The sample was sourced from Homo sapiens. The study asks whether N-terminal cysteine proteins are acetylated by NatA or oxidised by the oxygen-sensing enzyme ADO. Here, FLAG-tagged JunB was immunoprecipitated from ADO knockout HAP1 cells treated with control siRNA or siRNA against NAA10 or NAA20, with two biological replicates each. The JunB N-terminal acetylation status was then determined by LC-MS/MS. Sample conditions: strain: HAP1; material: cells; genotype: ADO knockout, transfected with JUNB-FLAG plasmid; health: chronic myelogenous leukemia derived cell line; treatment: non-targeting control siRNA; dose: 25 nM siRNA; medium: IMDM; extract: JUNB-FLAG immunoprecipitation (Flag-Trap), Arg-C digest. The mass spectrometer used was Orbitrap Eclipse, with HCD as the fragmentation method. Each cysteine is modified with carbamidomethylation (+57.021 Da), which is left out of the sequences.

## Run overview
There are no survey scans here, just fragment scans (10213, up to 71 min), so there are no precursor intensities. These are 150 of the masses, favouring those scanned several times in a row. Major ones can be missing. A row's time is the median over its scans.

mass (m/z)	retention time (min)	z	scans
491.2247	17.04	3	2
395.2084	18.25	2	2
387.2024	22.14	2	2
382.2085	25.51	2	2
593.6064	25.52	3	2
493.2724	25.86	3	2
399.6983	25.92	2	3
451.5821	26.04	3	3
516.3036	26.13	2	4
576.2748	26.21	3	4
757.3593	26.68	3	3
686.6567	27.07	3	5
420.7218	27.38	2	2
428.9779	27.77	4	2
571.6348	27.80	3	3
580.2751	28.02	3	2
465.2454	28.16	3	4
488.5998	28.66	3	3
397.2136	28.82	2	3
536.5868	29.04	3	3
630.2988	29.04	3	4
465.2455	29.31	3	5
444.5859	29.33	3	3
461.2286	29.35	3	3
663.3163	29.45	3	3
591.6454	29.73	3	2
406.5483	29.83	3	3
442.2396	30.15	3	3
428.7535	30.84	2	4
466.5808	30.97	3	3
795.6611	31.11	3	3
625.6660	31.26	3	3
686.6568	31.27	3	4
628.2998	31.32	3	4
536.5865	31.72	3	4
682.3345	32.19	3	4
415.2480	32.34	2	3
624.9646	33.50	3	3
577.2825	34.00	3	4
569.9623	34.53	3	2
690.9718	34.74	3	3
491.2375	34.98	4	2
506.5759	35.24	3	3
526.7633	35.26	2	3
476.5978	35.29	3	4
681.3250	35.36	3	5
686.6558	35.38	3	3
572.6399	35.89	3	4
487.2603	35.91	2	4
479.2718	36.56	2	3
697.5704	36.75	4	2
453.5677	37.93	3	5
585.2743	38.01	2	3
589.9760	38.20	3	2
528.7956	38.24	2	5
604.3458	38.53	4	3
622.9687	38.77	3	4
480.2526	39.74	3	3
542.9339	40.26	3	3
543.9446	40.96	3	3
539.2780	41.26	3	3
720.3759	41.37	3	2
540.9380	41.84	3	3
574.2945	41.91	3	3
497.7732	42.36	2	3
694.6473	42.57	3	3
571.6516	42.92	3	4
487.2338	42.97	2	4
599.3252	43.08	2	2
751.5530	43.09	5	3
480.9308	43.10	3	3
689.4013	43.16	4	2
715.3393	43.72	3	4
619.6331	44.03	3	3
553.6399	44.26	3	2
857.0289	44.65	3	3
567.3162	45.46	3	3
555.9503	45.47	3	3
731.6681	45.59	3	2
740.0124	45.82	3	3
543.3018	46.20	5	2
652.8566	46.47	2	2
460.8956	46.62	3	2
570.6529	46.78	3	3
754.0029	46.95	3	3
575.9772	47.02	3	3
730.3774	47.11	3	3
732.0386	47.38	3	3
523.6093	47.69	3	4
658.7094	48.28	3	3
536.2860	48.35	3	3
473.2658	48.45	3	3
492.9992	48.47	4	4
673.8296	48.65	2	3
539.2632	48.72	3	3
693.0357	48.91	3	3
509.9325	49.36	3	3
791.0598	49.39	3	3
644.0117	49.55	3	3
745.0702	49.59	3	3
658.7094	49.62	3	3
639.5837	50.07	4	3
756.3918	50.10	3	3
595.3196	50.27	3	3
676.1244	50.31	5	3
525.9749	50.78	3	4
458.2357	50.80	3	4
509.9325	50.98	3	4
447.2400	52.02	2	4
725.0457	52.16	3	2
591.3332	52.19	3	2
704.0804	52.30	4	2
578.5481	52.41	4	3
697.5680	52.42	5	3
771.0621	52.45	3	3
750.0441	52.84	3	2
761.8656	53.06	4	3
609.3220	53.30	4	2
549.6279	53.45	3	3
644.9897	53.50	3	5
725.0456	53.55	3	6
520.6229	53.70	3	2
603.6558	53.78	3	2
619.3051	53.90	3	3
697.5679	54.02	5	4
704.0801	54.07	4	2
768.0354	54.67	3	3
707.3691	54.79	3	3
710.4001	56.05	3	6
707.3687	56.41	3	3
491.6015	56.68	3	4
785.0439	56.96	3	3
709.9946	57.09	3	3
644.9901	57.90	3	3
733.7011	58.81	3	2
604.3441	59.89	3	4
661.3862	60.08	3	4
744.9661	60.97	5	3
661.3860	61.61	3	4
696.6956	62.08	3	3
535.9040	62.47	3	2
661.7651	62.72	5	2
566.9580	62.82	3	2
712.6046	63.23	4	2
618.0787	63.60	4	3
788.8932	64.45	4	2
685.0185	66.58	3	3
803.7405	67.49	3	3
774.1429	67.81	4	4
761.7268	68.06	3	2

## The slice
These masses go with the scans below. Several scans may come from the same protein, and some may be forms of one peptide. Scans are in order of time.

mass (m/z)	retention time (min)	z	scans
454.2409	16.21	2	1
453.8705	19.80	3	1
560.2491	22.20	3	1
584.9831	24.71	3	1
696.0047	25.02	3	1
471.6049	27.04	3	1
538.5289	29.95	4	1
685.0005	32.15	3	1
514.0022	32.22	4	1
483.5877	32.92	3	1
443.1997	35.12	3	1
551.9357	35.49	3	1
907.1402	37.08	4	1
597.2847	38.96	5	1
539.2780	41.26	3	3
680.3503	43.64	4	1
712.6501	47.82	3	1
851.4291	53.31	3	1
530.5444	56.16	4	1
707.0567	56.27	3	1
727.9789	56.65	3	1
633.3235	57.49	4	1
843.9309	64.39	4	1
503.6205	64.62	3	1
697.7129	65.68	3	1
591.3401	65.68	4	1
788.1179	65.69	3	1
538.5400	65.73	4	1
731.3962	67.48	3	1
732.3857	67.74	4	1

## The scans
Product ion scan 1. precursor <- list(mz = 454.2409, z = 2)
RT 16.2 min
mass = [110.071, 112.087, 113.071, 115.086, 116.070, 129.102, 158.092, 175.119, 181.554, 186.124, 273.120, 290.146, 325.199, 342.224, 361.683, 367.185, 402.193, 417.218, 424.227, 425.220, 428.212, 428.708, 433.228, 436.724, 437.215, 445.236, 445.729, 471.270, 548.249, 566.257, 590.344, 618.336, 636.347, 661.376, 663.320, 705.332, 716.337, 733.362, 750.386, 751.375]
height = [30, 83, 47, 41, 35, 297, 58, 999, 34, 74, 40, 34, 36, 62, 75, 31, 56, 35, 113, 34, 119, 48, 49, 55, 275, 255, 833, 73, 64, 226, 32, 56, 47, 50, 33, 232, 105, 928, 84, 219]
What each peak is: y1 +R (175.119) | y2 +D (290.146) | y3 +F (437.215) | y4 +E (566.257) | y5++ +R (361.683) | b2 +GK (186.124) | b3 +R (342.224) | b4 +E (471.270) | b5 +F (618.336) | b6 +D (733.362) | b6++ (367.185) | y1-NH3 (158.092) | y2-NH3 (273.120) | y4-H2O (548.249) | y5-NH3 (705.332) | y6-NH3++ (417.218) | b3-NH3 (325.199) | b6-NH3 (716.337) | a5 (590.344) | p-H2O++ (445.236) | p-NH3++ (445.729) | R-NH3 immonium (112.087)
Peptide: GKREFDR (99%)

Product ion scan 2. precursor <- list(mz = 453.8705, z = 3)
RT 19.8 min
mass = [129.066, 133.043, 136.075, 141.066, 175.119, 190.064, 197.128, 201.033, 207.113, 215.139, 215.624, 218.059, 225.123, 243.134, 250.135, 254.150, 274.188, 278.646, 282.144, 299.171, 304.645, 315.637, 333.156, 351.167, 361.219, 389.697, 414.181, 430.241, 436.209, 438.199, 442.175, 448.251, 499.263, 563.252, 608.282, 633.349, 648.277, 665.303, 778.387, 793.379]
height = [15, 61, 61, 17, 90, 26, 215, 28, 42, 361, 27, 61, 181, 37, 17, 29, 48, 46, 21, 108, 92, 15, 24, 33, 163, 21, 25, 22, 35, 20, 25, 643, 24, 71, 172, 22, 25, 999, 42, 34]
What each peak is: y1 +R (175.119) | y2 +V (274.188) | y5 +AKC (633.349) | y6 +C (793.379) | y10++ (563.252) | a2 (207.113) | C(cam) immonium (133.043) | Y immonium (136.075)
Peptide: AYGGSMCAKCVR (90%)
Likely interfering peptide: ELGCSSVR (2+, m/z 454.22): b2 (243.134) | y3 (361.219) | y4 (448.251) | y5 (608.282) | y6 (665.303) | y7 (778.387)

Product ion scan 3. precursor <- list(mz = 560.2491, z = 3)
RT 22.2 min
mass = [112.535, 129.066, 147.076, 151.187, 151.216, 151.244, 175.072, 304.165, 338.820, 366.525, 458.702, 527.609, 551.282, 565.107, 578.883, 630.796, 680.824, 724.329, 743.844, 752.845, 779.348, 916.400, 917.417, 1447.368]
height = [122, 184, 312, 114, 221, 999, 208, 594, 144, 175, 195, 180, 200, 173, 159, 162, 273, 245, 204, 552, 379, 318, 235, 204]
What each peak is: y2 +ER (304.165) | y6 (779.348) | y7 +H (916.400) | y7++ (458.702) | y11++ (680.824) | y12++ +S (724.329) | y13++ +G (752.845) | b2 +SS (175.072) | b12++ (630.796) | y13-H2O++ (743.844) | a2 (147.076)
Peptide: SSGSTTELHCVTDER (90%)

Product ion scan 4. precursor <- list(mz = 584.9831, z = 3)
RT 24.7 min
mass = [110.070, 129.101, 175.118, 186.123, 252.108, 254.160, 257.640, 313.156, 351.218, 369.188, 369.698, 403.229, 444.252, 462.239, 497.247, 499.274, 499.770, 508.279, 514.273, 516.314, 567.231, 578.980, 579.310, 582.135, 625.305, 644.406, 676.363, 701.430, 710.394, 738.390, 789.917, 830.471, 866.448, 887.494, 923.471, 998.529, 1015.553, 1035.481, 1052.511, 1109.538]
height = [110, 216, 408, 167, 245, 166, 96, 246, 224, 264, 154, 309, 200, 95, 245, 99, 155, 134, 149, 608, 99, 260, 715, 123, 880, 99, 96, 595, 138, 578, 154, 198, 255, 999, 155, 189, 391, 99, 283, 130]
What each peak is: y1 +R (175.118) | y3 +ID (403.229) | y4 +I (516.314) | y5 +K (644.406) | y6 +G (701.430) | y6++ (351.218) | y7 +E (830.471) | y8 +G (887.494) | y8++ (444.252) | y9 +Q (1015.553) | y9++ (508.279) | b2 +RP (254.160) | b3 +D (369.188) | b4 +Q (497.247) | b5 +Q (625.305) | b5++ (313.156) | b6 +L (738.390) | b6++ (369.698) | b7 +Q (866.448) | b8 +G (923.471) | b8++ (462.239) | b9 +E (1052.511) | b10 +G (1109.538) | b14++ (789.917) | y9-NH3 (998.529) | y9-H2O++ (499.274) | y9-NH3++ (499.770) | b9-NH3 (1035.481) | a6 (710.394) | p-H2O+++ (578.980) | p-NH3+++ (579.310) | internal-GK (186.123)
Peptide: RPDQQLQGEGKIIDR (99%)

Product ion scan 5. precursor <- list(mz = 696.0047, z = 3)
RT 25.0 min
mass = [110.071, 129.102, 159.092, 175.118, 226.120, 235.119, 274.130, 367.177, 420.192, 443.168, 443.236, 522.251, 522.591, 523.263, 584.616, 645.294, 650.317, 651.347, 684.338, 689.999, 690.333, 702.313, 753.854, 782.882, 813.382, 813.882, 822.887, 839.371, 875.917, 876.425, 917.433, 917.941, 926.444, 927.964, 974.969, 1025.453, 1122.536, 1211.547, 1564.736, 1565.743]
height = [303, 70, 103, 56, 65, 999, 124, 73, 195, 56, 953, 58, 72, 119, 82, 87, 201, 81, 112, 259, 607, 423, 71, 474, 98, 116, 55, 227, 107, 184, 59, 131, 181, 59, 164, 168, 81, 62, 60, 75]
What each peak is: y1 +R (175.118) | y4 +PNG (443.236) | y6 +SD (645.294) | y7 +G (702.313) | y8 +H (839.371) | y8++ (420.192) | y9 +W (1025.453) | y11 +SV (1211.547) | y14 +PQK (1564.736) | y14++ (782.882) | y15++ +W (875.917) | y16++ +T (926.444) | y17++ +P (974.969) | y17+++ (650.317) | b2 +HP (235.119) | b4 +TW (522.251) | y16-H2O++ (917.433) | y16-NH3++ (917.941) | b11-NH3++ (684.338) | b14-H2O++ (813.382) | b14-NH3++ (813.882) | p-H2O+++ (689.999) | p-NH3+++ (690.333) | H immonium (110.071) | W immonium (159.092) | y15++ isotope (876.425) | y14 isotope (1565.743)
Peptide: HPTWPQKSVWHGSDPNGR (99%)

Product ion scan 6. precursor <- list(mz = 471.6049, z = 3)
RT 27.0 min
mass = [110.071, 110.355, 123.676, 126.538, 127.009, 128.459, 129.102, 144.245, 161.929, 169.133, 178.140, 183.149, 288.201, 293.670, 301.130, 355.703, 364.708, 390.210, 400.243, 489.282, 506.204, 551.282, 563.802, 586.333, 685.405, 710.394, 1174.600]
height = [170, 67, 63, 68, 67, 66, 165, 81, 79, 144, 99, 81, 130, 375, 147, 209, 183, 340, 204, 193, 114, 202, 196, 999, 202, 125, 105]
What each peak is: y4 (390.210) | y5 +V (489.282) | y6 +P (586.333) | y6++ (293.670) | y7 +V (685.405) | b2 +HY (301.130) | b6++ (364.708) | b6-H2O (710.394) | b6-H2O++ (355.703) | H immonium (110.071)
Peptide: HYSIKVVPVGASR (90%)

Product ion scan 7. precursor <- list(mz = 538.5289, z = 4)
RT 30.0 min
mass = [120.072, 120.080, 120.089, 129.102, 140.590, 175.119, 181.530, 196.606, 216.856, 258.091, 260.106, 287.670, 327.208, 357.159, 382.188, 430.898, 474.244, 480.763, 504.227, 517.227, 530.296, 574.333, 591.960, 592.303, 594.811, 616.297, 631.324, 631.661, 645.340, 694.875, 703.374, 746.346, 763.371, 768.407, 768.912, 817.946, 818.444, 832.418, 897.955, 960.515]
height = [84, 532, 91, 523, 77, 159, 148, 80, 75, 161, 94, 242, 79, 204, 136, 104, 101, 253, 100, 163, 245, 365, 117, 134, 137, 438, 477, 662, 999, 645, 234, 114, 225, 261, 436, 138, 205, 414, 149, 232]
What each peak is: y1 +R (175.119) | y5 (574.333) | y5++ (287.670) | y6 +E (703.374) | y7 +E (832.418) | y8 +K (960.515) | y8++ (480.763) | y9++ +V (530.296) | y10++ +E (594.811) | y11++ +T (645.340) | y12++ +V (694.875) | y13++ +F (768.407) | y14++ +V (817.946) | y15++ +C (897.955) | y16+++ +P (631.324) | b4 (517.227) | b5 +V (616.297) | b6 +F (763.371) | b6++ (382.188) | b6-NH3 (746.346) | internal-PC (258.091) | internal-CV (260.106) | internal-PCV (357.159) | internal-PCVF (504.227) | F immonium (120.080) | y16+++ isotope (631.661) | y13++ isotope (768.912) | y14++ isotope (818.444)
Peptide: KMPCVFVTEVKEEPSSKR (99%)

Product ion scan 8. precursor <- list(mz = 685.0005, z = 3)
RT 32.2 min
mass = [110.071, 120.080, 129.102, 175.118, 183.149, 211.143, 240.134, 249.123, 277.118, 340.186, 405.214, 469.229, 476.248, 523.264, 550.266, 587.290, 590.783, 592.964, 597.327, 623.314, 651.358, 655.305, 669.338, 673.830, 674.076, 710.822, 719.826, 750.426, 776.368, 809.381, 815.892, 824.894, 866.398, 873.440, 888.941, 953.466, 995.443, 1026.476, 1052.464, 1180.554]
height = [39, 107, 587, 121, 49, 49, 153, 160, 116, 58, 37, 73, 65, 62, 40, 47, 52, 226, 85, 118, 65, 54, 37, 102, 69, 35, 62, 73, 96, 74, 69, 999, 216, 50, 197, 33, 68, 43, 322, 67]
What each peak is: y1 +R (175.118) | y4 +SVD (476.248) | y5 +F (623.314) | y7 +GE (809.381) | y8 +G (866.398) | y9 +E (995.443) | y10 +G (1052.464) | y11 +K (1180.554) | y11++ (590.783) | y12++ +E (655.305) | y13++ +E (719.826) | y14++ +L (776.368) | y15++ +P (824.894) | y15+++ (550.266) | y16++ +K (888.941) | y16+++ (592.964) | y17++ +E (953.466) | b2 +FE (277.118) | b3 +K (405.214) | b7 (873.440) | y13-H2O++ (710.822) | y15-H2O++ (815.892) | a2 (249.123) | internal-PL-CO (183.149) | internal-PL (211.143) | internal-PLE (340.186) | internal-PLEE (469.229) | internal-PLEEK (597.327) | F immonium (120.080)
Peptide: FEKPLEEKGEGGEFSVDR (99%)

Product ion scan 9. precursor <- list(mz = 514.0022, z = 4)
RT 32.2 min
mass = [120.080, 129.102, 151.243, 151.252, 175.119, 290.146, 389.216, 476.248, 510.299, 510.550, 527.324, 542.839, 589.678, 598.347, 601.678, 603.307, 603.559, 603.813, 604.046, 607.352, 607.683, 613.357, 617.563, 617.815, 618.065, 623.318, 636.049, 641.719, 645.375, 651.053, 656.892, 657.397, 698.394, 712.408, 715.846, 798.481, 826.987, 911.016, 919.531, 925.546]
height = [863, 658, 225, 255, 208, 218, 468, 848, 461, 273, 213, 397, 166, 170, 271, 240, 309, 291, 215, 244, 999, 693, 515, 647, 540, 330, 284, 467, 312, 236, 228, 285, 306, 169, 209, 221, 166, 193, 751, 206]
The same neutral mass as scan 8, at another charge and at about the same time. Shared peaks include scan 8's y1, y4 and y5.
What each peak is: y1 +R (175.119) | y2 +D (290.146) | y3 +V (389.216) | y4 +S (476.248) | y5 +F (623.318) | b13++ (715.846) | F immonium (120.080)
Peptide: FEKPLEEKGEGGEFSVDR (90%)

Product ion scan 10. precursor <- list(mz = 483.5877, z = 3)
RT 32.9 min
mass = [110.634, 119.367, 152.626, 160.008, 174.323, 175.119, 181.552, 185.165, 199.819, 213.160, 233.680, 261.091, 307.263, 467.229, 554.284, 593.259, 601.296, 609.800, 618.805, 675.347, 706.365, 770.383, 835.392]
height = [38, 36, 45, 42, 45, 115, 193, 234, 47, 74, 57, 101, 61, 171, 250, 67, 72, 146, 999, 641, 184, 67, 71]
What each peak is: y1 +R (175.119) | y3 +YE (467.229) | y8++ (554.284) | y9++ +E (618.805) | y10++ +L (675.347) | b2 +VL (213.160) | y9-H2O++ (609.800) | a2 (185.165)
Peptide: VLEQLQRDYER (99%)

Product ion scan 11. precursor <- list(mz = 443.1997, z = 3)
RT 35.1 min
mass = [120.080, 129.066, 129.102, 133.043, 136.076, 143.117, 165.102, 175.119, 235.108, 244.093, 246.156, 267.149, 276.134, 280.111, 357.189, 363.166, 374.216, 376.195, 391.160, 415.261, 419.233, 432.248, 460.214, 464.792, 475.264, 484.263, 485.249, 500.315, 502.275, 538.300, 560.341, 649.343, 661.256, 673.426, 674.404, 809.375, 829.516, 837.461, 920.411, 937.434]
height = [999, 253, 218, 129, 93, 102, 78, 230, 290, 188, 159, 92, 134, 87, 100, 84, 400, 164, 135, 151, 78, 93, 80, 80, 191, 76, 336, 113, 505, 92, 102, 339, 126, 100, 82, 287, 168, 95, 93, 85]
What each peak is: y1 +R (175.119) | y2 +A (246.156) | y3 +Q (374.216) | y4 +Q (502.275) | y5 +F (649.343) | y6 +C (809.375) | y7 +Q (937.434) | b2 +GA (129.066) | b3 +D (244.093) | b4 +F (391.160) | y3-NH3 (357.189) | y4-H2O (484.263) | y4-NH3 (485.249) | y7-NH3 (920.411) | a4 (363.166) | internal-FQ (276.134) | F immonium (120.080) | C(cam) immonium (133.043)
Peptide: GADFQCFQQAR (99%)

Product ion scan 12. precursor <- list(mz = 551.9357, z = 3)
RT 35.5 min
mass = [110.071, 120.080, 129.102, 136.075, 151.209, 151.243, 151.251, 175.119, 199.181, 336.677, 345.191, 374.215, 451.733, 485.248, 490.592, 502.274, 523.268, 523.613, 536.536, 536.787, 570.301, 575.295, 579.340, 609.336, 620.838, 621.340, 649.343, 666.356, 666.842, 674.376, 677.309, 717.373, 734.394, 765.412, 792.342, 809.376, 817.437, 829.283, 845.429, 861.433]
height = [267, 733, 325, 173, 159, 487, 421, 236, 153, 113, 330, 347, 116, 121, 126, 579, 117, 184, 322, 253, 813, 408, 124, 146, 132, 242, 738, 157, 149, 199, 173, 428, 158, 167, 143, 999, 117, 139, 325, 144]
Relative to scan 11, the neutral mass is about 326.21 Da heavier. The peaks in common include scan 11's y1, y3, y4, y5 and y6. Moved by the same mass: scan 11's b3 to 570.301 (b6 here), b4 to 717.373 (b7 here).
What each peak is: y1 +R (175.119) | y3 +QA (374.215) | y4 +Q (502.274) | y5 +F (649.343) | y6 +C (809.376) | b6 (570.301) | b7 +F (717.373) | b8 +Q (845.429) | y4-NH3 (485.248) | y6-NH3 (792.342) | a8 (817.437) | F immonium (120.080)
Peptide: GIRGADFQCFQQAR (99%)

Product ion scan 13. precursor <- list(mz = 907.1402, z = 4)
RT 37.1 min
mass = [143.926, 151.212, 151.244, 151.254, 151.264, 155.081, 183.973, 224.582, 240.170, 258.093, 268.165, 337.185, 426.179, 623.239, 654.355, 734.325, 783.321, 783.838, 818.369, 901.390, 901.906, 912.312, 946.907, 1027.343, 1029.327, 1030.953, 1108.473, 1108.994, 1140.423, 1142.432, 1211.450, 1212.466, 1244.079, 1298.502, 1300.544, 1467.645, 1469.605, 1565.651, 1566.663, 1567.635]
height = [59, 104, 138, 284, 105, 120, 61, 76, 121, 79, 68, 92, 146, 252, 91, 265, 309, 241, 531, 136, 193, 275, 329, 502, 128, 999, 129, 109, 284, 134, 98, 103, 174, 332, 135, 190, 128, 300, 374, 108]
What each peak is: no assignments
Peptide: not identified

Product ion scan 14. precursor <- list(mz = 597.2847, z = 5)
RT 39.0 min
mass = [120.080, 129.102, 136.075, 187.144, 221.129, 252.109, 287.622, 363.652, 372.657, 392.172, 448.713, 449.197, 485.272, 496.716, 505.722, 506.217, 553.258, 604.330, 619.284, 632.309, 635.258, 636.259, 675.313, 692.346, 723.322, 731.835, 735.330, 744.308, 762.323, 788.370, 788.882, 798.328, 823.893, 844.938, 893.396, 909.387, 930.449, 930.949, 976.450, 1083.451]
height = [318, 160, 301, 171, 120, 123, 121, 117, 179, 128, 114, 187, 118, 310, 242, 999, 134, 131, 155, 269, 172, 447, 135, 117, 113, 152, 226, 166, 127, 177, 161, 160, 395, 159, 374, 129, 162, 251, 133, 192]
What each peak is: y3 +GCR (392.172) | y4 +G (449.197) | y5 +G (506.217) | y6 +E (635.258) | y7 +Y (798.328) | y10 +GLD (1083.451) | y13++ +NHK (731.835) | y14++ +L (788.370) | y15++ +A (823.893) | y17++ +NV (930.449) | b5++ (287.622) | b7 +ST (762.323) | b8 +F (909.387) | b9++ +T (505.722) | b11++ +LN (619.284) | y13-NH3++ (723.322) | b7-H2O (744.308) | b7-H2O++ (372.657) | b9-H2O++ (496.716) | b10-H2O++ (553.258) | internal-NH (252.109) | F immonium (120.080) | Y immonium (136.075) | y17++ isotope (930.949)
Peptide: PHHDSSTFTLNVALNHKGLDYEGGGCR (99%)

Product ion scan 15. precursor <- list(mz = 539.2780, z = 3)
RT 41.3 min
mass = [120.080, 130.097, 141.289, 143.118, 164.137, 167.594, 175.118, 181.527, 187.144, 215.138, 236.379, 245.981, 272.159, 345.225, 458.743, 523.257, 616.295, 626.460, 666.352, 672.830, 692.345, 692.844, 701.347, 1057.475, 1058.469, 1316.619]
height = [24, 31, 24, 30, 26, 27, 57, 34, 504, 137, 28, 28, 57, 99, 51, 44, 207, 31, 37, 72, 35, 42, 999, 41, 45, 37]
What each peak is: y1 +R (175.118) | y3 +VA (345.225) | y8++ (458.743) | y9++ +E (523.257) | y11++ +GE (616.295) | y12++ +L (672.830) | y13++ +G (701.347) | b2 +TL (215.138) | b3 +G (272.159) | y13-H2O++ (692.345) | y13-NH3++ (692.844) | a2 (187.144)
Peptide: TLGLGEEWRGGDVAR (99%)

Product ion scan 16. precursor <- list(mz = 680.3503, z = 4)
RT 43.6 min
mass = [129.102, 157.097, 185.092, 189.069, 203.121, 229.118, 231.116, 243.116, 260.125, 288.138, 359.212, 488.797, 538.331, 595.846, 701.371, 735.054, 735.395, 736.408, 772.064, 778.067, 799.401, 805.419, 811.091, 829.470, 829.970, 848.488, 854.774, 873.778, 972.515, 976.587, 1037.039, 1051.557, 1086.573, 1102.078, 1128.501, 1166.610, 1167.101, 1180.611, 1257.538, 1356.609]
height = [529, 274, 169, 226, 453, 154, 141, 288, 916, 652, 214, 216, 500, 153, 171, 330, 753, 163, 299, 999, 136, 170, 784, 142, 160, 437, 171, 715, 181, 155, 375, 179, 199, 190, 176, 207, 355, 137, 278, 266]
What each peak is: y3 +PSG (260.125) | y8 (848.488) | y9 +K (976.587) | y9++ (488.797) | y10++ +V (538.331) | y11++ +D (595.846) | y15++ (829.470) | y19++ (1051.557) | y19+++ (701.371) | y20++ +T (1102.078) | y20+++ (735.054) | y21+++ +E (778.067) | y22+++ +V (811.091) | y23+++ +M (854.774) | y24+++ +G (873.778) | b2 +VG (157.097) | b3 +M (288.138) | a2 (129.102) | internal-PS (185.092) | internal-GM (189.069) | internal-MV-CO (203.121) | internal-VE (229.118) | internal-MV (231.116) | y20+++ isotope (735.395) | y15++ isotope (829.970)
Peptide: VGMVETNSQDRPVDDVKIIKAYPSG (99%)

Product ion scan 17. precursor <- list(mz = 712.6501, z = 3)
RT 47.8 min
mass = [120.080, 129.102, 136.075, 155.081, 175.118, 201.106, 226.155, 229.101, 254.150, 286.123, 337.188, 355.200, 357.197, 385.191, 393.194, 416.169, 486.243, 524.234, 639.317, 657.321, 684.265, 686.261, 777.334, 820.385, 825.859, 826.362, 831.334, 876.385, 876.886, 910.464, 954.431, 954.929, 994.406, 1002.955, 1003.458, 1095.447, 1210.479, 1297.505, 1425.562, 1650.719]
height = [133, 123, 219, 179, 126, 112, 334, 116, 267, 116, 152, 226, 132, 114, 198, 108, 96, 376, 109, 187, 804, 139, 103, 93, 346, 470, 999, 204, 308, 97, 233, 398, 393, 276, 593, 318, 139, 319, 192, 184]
What each peak is: y1 +R (175.118) | y3 +SM (393.194) | y4 +M (524.234) | y5 +C (684.265) | y6 +F (831.334) | y6++ (416.169) | y7 +Y (994.406) | y8 +T (1095.447) | y9 +D (1210.479) | y10 +S (1297.505) | y11 +Q (1425.562) | y12++ +K (777.334) | y13 +P (1650.719) | y13++ (825.859) | y14++ +T (876.385) | y16++ +GV (954.431) | y17++ +P (1002.955) | b2 +MP (229.101) | b3 +G (286.123) | b4 +V (385.191) | b5 +T (486.243) | a2 (201.106) | a4 (357.197) | internal-PG (155.081) | internal-PK (226.155) | internal-PGV (254.150) | internal-PGVT (355.200) | internal-PKQSDT (657.321) | F immonium (120.080) | Y immonium (136.075) | y13++ isotope (826.362) | y14++ isotope (876.886) | y16++ isotope (954.929) | y17++ isotope (1003.458)
Peptide: MPGVTPKQSDTYFCMSMR (99%)

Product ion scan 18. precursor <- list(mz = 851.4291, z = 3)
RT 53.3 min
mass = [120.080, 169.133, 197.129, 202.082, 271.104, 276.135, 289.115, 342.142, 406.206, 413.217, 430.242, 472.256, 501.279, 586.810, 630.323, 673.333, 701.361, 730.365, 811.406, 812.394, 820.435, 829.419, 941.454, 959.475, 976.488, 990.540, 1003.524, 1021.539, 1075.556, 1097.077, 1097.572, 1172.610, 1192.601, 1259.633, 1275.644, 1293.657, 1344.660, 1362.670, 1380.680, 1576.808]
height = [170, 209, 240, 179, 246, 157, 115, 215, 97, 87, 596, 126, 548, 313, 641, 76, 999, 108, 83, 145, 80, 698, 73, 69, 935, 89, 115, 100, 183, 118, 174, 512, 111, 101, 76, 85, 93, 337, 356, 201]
What each peak is: y4 (430.242) | y5 +A (501.279) | y6 +E (630.323) | y7 +A (701.361) | y8 +Q (829.419) | y9 +F (976.488) | y10 +V (1075.556) | y11 +P (1172.610) | y11++ (586.810) | y12 +S (1259.633) | y21++ (1097.077) | b2 +SN (202.082) | b3 +S (289.115) | b8 (820.435) | b10 +GL (990.540) | b12 +SD (1192.601) | b13 +T (1293.657) | b14 +S (1380.680) | b16 +PV (1576.808) | y4-NH3 (413.217) | y8-H2O (811.406) | y8-NH3 (812.394) | y8-H2O++ (406.206) | b3-H2O (271.104) | b4-H2O (342.142) | b13-H2O (1275.644) | b14-H2O (1362.670) | b15-H2O++ (730.365) | internal-PV-CO (169.133) | internal-PV (197.129) | internal-FQ (276.135) | internal-PVFQ (472.256) | F immonium (120.080) | y21++ isotope (1097.572)
Peptide: SNSAPLIHGLSDTSPVFQAEAPSAR (99%)

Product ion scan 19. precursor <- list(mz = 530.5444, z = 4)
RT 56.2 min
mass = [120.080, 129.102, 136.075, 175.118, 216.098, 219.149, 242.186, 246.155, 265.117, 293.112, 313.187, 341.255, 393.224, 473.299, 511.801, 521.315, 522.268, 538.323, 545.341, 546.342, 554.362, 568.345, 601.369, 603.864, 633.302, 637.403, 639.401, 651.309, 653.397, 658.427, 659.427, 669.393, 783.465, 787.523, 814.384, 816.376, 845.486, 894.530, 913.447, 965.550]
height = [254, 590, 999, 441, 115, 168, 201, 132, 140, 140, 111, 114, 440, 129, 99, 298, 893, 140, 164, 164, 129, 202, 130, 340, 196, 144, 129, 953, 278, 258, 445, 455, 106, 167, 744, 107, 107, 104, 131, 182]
What each peak is: y1 +R (175.118) | y2 +A (246.155) | y3 +F (393.224) | y4 +E (522.268) | y5 +E (651.309) | y7 +VY (913.447) | b2 +LK (242.186) | b3 +V (341.255) | b6 +GGV (554.362) | b7 +D (669.393) | b9 +PK (894.530) | b10++ +Q (511.801) | b11++ +L (568.345) | b12++ +A (603.864) | b13++ +V (653.397) | y5-H2O (633.302) | b5-H2O++ (219.149) | internal-YE-CO (265.117) | internal-YE (293.112) | internal-QLA (313.187) | internal-PKQLAV (637.403) | F immonium (120.080) | Y immonium (136.075)
Peptide: LKVGGVDPKQLAVYEEFAR (99%)

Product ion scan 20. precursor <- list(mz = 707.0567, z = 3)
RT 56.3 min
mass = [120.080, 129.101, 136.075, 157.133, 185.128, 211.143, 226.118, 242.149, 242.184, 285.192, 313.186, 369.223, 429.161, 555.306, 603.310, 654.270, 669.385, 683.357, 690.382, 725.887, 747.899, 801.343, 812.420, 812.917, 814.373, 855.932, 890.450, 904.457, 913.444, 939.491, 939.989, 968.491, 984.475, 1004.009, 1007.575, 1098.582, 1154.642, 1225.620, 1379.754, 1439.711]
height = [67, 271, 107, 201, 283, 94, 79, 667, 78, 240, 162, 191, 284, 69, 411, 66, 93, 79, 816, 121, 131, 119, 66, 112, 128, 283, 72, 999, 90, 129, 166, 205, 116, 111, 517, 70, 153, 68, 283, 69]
Same neutral mass as scan 19, at another charge and at about the same time. The peaks in common include scan 19's b2, b7 and y7.
What each peak is: y6 (814.373) | y7 +V (913.444) | y8 +A (984.475) | y10 +QL (1225.620) | y12++ +PK (725.887) | y17++ (939.491) | b2 +LK (242.184) | b7 (669.385) | F immonium (120.080) | Y immonium (136.075) | y17++ isotope (939.989)
Peptide: LKVGGVDPKQLAVYEEFAR (90%)
Likely interfering peptide: LAGAPSEDPQFPKVQWPPR (3+, m/z 707.37): b2 (185.128) | b3 (242.149) | b4 (313.186) | y3 (369.223) | y4 (555.306) | y5 (683.357) | y8 (1007.575) | y9 (1154.642) | y11 (1379.754)

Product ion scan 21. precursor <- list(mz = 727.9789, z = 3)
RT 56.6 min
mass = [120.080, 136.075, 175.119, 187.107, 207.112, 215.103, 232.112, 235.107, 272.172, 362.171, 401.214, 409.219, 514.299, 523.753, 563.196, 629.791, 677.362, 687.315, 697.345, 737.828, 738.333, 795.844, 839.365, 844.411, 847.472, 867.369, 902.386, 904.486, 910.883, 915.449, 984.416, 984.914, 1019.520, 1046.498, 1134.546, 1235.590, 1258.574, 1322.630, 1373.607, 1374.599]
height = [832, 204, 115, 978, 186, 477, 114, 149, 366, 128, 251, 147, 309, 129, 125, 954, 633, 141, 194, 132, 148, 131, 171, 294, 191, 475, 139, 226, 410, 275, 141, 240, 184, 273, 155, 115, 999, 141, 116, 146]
What each peak is: y1 +R (175.119) | y3 +SF (409.219) | y5 +CK (697.345) | y6 +F (844.411) | y7 +A (915.449) | y8 +M (1046.498) | y8++ (523.753) | y10 +PD (1258.574) | y10++ (629.791) | y11 +D (1373.607) | y12++ +T (737.828) | y15++ +GSD (867.369) | y16++ +S (910.883) | y17++ +F (984.416) | b2 +DV (215.103) | b3 +F (362.171) | a2 (187.107) | internal-FS-CO (207.112) | internal-FS (235.107) | F immonium (120.080) | y12++ isotope (738.333) | y17++ isotope (984.914) | y11 isotope (1374.599)
Peptide: DVFSGSDTDPDMAFCKSFR (99%)

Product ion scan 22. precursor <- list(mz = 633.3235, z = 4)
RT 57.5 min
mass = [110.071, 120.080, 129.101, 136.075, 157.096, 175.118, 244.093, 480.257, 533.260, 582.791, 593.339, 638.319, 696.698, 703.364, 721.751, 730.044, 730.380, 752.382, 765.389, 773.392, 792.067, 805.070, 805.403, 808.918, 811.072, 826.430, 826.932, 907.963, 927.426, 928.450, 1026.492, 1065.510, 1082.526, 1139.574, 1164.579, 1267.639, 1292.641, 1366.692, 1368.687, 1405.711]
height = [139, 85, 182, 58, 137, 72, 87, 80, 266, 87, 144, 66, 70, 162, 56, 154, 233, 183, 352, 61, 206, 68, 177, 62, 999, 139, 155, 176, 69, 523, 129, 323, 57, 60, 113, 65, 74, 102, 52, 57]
What each peak is: y1 +R (175.118) | y4 +SAF (480.257) | y5 +I (593.339) | y7 +GD (765.389) | y8 +Y (928.450) | y9 +H (1065.510) | y9++ (533.260) | y10 +V (1164.579) | y10++ (582.791) | y11 +Q (1292.641) | y12 +L (1405.711) | y12++ (703.364) | y14++ +FV (826.430) | y15++ +Y (907.963) | y19+++ (730.044) | y21+++ +GE (792.067) | y22+++ +G (811.072) | b2 +VG (157.096) | b10 (1026.492) | b13 +VLQ (1366.692) | a2 (129.101) | internal-GGE (244.093) | H immonium (110.071) | F immonium (120.080) | Y immonium (136.075) | y19+++ isotope (730.380) | y14++ isotope (826.932)
Peptide: VGGETGSKYFVLQVHYGDISAFR (99%)

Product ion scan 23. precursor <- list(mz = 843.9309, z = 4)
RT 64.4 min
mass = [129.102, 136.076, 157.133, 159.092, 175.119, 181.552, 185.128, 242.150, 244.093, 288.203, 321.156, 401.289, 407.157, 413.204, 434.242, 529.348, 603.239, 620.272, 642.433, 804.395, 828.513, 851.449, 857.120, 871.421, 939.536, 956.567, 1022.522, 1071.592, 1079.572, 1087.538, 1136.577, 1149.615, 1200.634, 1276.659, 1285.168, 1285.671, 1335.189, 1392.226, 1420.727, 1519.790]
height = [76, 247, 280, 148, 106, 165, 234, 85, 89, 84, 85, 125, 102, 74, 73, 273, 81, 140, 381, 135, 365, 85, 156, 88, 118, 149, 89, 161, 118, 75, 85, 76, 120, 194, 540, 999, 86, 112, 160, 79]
What each peak is: y1 +R (175.119) | y2 +L (288.203) | y3 +L (401.289) | y4 +Q (529.348) | y5 +L (642.433) | y6 +W (828.513) | y7 +Q (956.567) | y8 +D (1071.592) | y9 +E (1200.634) | y11 +GY (1420.727) | y12 +V (1519.790) | y16++ (1022.522) | y18++ +DI (1136.577) | y21++ +PTV (1285.168) | y21+++ (857.120) | b2 +LA (185.128) | b3 +G (242.150) | b8 (804.395) | y7-NH3 (939.536) | y21-NH3++ (1276.659) | a2 (157.133) | internal-EN (244.093) | internal-YEN (407.157) | internal-PTVD (413.204) | Y immonium (136.076) | W immonium (159.092) | y21++ isotope (1285.671)
Peptide: LAGGYENVPTVDIHMKQVGYEDQWLQLLR (99%)

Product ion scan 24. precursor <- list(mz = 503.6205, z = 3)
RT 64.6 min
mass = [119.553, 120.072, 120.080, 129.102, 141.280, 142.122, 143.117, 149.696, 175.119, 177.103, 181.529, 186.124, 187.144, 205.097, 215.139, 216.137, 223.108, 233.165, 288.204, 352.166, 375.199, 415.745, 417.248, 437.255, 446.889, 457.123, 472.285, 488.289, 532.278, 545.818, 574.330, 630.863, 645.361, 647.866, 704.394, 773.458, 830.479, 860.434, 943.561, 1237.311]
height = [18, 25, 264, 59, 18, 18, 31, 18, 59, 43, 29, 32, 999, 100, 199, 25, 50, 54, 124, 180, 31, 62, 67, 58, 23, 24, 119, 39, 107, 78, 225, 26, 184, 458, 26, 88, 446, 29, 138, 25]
What each peak is: y1 +R (175.119) | y2 +L (288.204) | y3 +E (417.248) | y4 +D (532.278) | y5 +I (645.361) | y6 +K (773.458) | y7 +G (830.479) | y7++ (415.745) | y8 +L (943.561) | y8++ (472.285) | y9++ +F (545.818) | y10++ +G (574.330) | y11++ +F (647.866) | b2 +TL (215.139) | a2 (187.144) | internal-FG-CO (177.103) | internal-GK (186.124) | internal-FG (205.097) | internal-FGF (352.166) | F immonium (120.080)
Peptide: TLFGFLGKIDELR (99%)

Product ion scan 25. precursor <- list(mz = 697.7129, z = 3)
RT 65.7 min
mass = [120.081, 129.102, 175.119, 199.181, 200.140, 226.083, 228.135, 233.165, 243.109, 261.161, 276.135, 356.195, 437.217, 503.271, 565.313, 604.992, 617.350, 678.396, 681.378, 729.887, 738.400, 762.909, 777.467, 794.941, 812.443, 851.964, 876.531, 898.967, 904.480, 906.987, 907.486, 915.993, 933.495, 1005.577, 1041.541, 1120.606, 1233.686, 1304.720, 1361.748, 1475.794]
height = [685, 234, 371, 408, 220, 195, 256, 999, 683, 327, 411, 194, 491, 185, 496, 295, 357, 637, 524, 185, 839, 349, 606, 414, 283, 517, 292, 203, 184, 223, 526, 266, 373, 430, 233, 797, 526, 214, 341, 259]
What each peak is: y1 +R (175.119) | y3 +FD (437.217) | y4 +K (565.313) | y5 +L (678.396) | y6 +V (777.467) | y7 +V (876.531) | y8 +E (1005.577) | y9 +D (1120.606) | y10 +L (1233.686) | y10++ (617.350) | y11 +A (1304.720) | y12 +G (1361.748) | y12++ (681.378) | y13 +N (1475.794) | y13++ (738.400) | y14++ +L (794.941) | y15++ +N (851.964) | y16++ +Q (915.993) | b2 +IF (261.161) | y13-NH3++ (729.887) | y16-H2O++ (906.987) | y16-NH3++ (907.486) | a2 (233.165) | internal-NL-CO (200.140) | internal-NL (228.135) | internal-QN (243.109) | internal-FQ (276.135) | internal-QNL (356.195) | F immonium (120.081)
Peptide: IFQNLNGALDEVVLKFDR (99%)

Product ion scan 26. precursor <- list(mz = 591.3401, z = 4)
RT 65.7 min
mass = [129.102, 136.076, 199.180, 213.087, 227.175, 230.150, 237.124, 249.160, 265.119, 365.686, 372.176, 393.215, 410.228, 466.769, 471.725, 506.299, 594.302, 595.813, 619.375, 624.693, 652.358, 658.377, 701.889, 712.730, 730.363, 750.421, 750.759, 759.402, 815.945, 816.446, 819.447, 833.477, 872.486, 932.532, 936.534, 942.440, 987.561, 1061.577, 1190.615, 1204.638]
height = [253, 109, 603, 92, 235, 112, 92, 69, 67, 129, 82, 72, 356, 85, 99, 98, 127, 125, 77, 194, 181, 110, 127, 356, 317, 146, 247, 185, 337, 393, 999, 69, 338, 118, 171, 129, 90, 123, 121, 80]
What each peak is: y5 (594.302) | y7 +PK (819.447) | y7++ (410.228) | y8 +I (932.532) | y8++ (466.769) | y9 +E (1061.577) | y10 +E (1190.615) | y10++ (595.813) | y11++ +L (652.358) | y12++ +V (701.889) | y13++ +D (759.402) | y14++ +L (815.945) | y15++ +I (872.486) | y16++ +K (936.534) | y16+++ (624.693) | y17+++ +T (658.377) | y18+++ +Y (712.730) | y19+++ +L (750.421) | b2 +IL (227.175) | a2 (199.180) | internal-TK (230.150) | internal-YT-CO (237.124) | internal-YT (265.119) | internal-LEE (372.176) | internal-YTK (393.215) | internal-LYTK (506.299) | Y immonium (136.076) | y19+++ isotope (750.759) | y14++ isotope (816.446)
Peptide: ILYTKILDVLEEIPKNAAYR (99%)

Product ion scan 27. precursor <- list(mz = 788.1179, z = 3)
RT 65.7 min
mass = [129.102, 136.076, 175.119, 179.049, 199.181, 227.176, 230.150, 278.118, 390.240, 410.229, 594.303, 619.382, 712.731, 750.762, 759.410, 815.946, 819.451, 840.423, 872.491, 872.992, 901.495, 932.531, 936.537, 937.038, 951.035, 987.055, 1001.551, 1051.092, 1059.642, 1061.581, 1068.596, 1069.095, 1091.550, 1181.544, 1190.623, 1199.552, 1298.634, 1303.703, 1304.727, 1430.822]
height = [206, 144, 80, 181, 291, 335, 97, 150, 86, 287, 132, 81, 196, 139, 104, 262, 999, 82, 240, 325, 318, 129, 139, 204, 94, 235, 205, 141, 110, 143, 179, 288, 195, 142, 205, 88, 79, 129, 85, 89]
Same neutral mass as scan 26, in a different charge state and at about the same time. Recurring here: that scan's y8, y9, y10, y13++, y14++, y15++, y16++ and y18+++.
What each peak is: y1 +R (175.119) | y5 (594.303) | y7 +PK (819.451) | y7++ (410.229) | y8 +I (932.531) | y9 +E (1061.581) | y10 +E (1190.623) | y11 +L (1303.703) | y13++ +DV (759.410) | y14++ +L (815.946) | y15++ +I (872.491) | y16++ +K (936.537) | y17++ +T (987.055) | y18++ +Y (1068.596) | y18+++ (712.731) | b2 +IL (227.176) | b3 +Y (390.240) | b5 +TK (619.382) | b9 (1059.642) | b12 +LEE (1430.822) | a2 (199.181) | internal-TK (230.150) | Y immonium (136.076) | y15++ isotope (872.992) | y16++ isotope (937.038) | y18++ isotope (1069.095)
Peptide: ILYTKILDVLEEIPKNAAYR (99%)

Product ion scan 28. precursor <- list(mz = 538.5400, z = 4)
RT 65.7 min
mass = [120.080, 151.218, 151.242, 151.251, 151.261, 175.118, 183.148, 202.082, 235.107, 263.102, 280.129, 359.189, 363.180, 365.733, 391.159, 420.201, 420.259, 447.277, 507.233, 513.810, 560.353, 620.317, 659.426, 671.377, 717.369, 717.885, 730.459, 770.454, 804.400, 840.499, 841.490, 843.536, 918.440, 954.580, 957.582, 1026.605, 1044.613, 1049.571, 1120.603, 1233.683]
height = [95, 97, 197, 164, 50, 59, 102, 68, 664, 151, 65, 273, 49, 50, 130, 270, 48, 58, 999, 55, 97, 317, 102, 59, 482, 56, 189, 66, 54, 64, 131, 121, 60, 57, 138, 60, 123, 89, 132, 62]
What each peak is: y1 +R (175.118) | y3 +GM (363.180) | y4 +G (420.201) | y5 +S (507.233) | y6 +L (620.317) | y7 +P (717.369) | y7++ (359.189) | y8 +S (804.400) | y9 +N (918.440) | b2 +DF (263.102) | b3 +Q (391.159) | b9 (1049.571) | b10 +A (1120.603) | b11 +L (1233.683) | b13++ +NS (717.885) | a2 (235.107) | internal-NS (202.082) | internal-PVLHL (560.353) | internal-PVLHLV (659.426) | F immonium (120.080)
Peptide: DFQPVLHLVALNSPLSGGMR (99%)

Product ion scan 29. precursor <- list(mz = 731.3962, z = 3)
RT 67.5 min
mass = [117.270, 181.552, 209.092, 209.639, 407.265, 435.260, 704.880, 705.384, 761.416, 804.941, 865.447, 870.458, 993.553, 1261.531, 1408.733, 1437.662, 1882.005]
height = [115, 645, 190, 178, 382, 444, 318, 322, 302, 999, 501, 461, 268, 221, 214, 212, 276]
What each peak is: y8 (865.447) | y9 +K (993.553) | y13 (1408.733) | y13++ (704.880) | y14++ +I (761.416) | y15++ +S (804.941) | y16++ +M (870.458) | b2-H2O (209.092) | b4-H2O (435.260) | y13++ isotope (705.384)
Peptide: EPLLMSISTNLKNSFASALR (90%)

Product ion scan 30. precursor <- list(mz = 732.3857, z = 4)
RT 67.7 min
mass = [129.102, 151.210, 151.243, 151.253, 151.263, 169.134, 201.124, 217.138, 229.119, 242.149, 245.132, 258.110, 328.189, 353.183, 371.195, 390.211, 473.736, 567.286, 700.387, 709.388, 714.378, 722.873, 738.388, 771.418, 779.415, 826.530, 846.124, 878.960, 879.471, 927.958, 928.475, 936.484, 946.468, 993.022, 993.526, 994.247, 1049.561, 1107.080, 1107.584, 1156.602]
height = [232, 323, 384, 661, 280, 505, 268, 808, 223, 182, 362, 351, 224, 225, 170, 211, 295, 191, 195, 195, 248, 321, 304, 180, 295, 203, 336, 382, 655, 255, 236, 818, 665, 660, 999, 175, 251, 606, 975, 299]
What each peak is: y4 (390.211) | y9 (946.468) | y9++ (473.736) | y13++ (722.873) | y14++ +L (779.415) | y16++ +AQ (878.960) | y17++ +D (936.484) | y18++ +L (993.022) | y19++ +I (1049.561) | y20++ +D (1107.080) | y20+++ (738.388) | y21++ +V (1156.602) | y21+++ (771.418) | b2 +LM (245.132) | b6 (714.378) | y17-NH3++ (927.958) | a2 (217.138) | internal-DI-CO (201.124) | internal-DI (229.119) | internal-QL (242.149) | internal-EQ (258.110) | internal-LVD (328.189) | internal-EQL-H2O (353.183) | internal-EQL (371.195) | y18++ isotope (993.526) | y20++ isotope (1107.584)
Peptide: LMEQLVDILDAQLQELKPSEKDSAGR (90%)

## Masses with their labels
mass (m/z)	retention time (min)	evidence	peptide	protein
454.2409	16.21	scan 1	GKREFDR	SERBP1
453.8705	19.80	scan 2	AYGGSMCAKCVR	RPL34
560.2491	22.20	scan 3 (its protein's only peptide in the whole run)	SSGSTTELHCVTDER	APC (rests on one peptide)
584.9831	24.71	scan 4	RPDQQLQGEGKIIDR	SERBP1
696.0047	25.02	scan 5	HPTWPQKSVWHGSDPNGR	COL18A1
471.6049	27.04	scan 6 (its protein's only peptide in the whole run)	HYSIKVVPVGASR	PPAN (rests on one peptide)
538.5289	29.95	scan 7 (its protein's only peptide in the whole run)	KMPCVFVTEVKEEPSSKR	RLIG1 (rests on one peptide)
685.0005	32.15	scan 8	FEKPLEEKGEGGEFSVDR	SERBP1
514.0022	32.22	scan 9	FEKPLEEKGEGGEFSVDR	SERBP1
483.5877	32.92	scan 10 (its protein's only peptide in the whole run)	VLEQLQRDYER	UBL4A (rests on one peptide)
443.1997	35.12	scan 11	GADFQCFQQAR	COL18A1
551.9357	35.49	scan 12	GIRGADFQCFQQAR	COL18A1
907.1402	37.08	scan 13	not assigned	-
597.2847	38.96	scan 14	PHHDSSTFTLNVALNHKGLDYEGGGCR	PLOD3
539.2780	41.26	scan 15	TLGLGEEWRGGDVAR	PLOD3
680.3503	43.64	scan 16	VGMVETNSQDRPVDDVKIIKAYPSG	PPIL1
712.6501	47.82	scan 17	MPGVTPKQSDTYFCMSMR	PAM
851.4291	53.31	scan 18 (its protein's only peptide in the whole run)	SNSAPLIHGLSDTSPVFQAEAPSAR	PABIR1 (rests on one peptide)
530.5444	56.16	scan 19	LKVGGVDPKQLAVYEEFAR	CNOT1
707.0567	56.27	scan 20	LKVGGVDPKQLAVYEEFAR	CNOT1
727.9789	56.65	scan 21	DVFSGSDTDPDMAFCKSFR	PLOD3
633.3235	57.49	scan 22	VGGETGSKYFVLQVHYGDISAFR	PAM
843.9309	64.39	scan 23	LAGGYENVPTVDIHMKQVGYEDQWLQLLR	PLOD3
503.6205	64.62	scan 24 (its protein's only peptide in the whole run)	TLFGFLGKIDELR	SRSF11 (rests on one peptide)
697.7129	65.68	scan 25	IFQNLNGALDEVVLKFDR	PLOD3
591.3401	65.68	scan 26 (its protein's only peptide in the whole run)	ILYTKILDVLEEIPKNAAYR	NDUFA5 (rests on one peptide)
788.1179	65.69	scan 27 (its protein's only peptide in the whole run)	ILYTKILDVLEEIPKNAAYR	NDUFA5 (rests on one peptide)
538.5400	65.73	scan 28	DFQPVLHLVALNSPLSGGMR	COL18A1
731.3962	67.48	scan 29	EPLLMSISTNLKNSFASALR	CNOT1
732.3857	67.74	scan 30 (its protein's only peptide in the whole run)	LMEQLVDILDAQLQELKPSEKDSAGR	ADGRL2 (rests on one peptide)

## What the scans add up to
- Scans 1, 4, 8 and 9: 3 peptides of SERPINE1 mRNA-binding protein 1 (SERBP1, Q8NC51). These scans cover residues 112-126, 138-155 and 189-195 of its 408 residues.
- Scans 5, 11, 12 and 28: 4 peptides of Collagen alpha-1(XVIII) chain (COL18A1, P39060). These scans cover residues 1576-1609 and 1682-1699 of its 1754 residues.
- Scans 14, 15, 21, 23 and 25: 5 peptides of Multifunctional procollagen lysine hydroxylase and glycosyltransferase LH3 (PLOD3, O60568). These scans cover residues 68-82, 218-235, 480-498, 600-628 and 666-692 of its 738 residues.
- Scans 17 and 22: 2 peptides of Peptidyl-glycine alpha-amidating monooxygenase (PAM, P19021). These scans cover residues 63-80 and 153-175 of its 973 residues.
- Scans 19, 20 and 29: 2 peptides of CCR4-NOT transcription complex subunit 1 (CNOT1, A5YKK6). These scans cover residues 1459-1478 and 1559-1577 of its 2376 residues.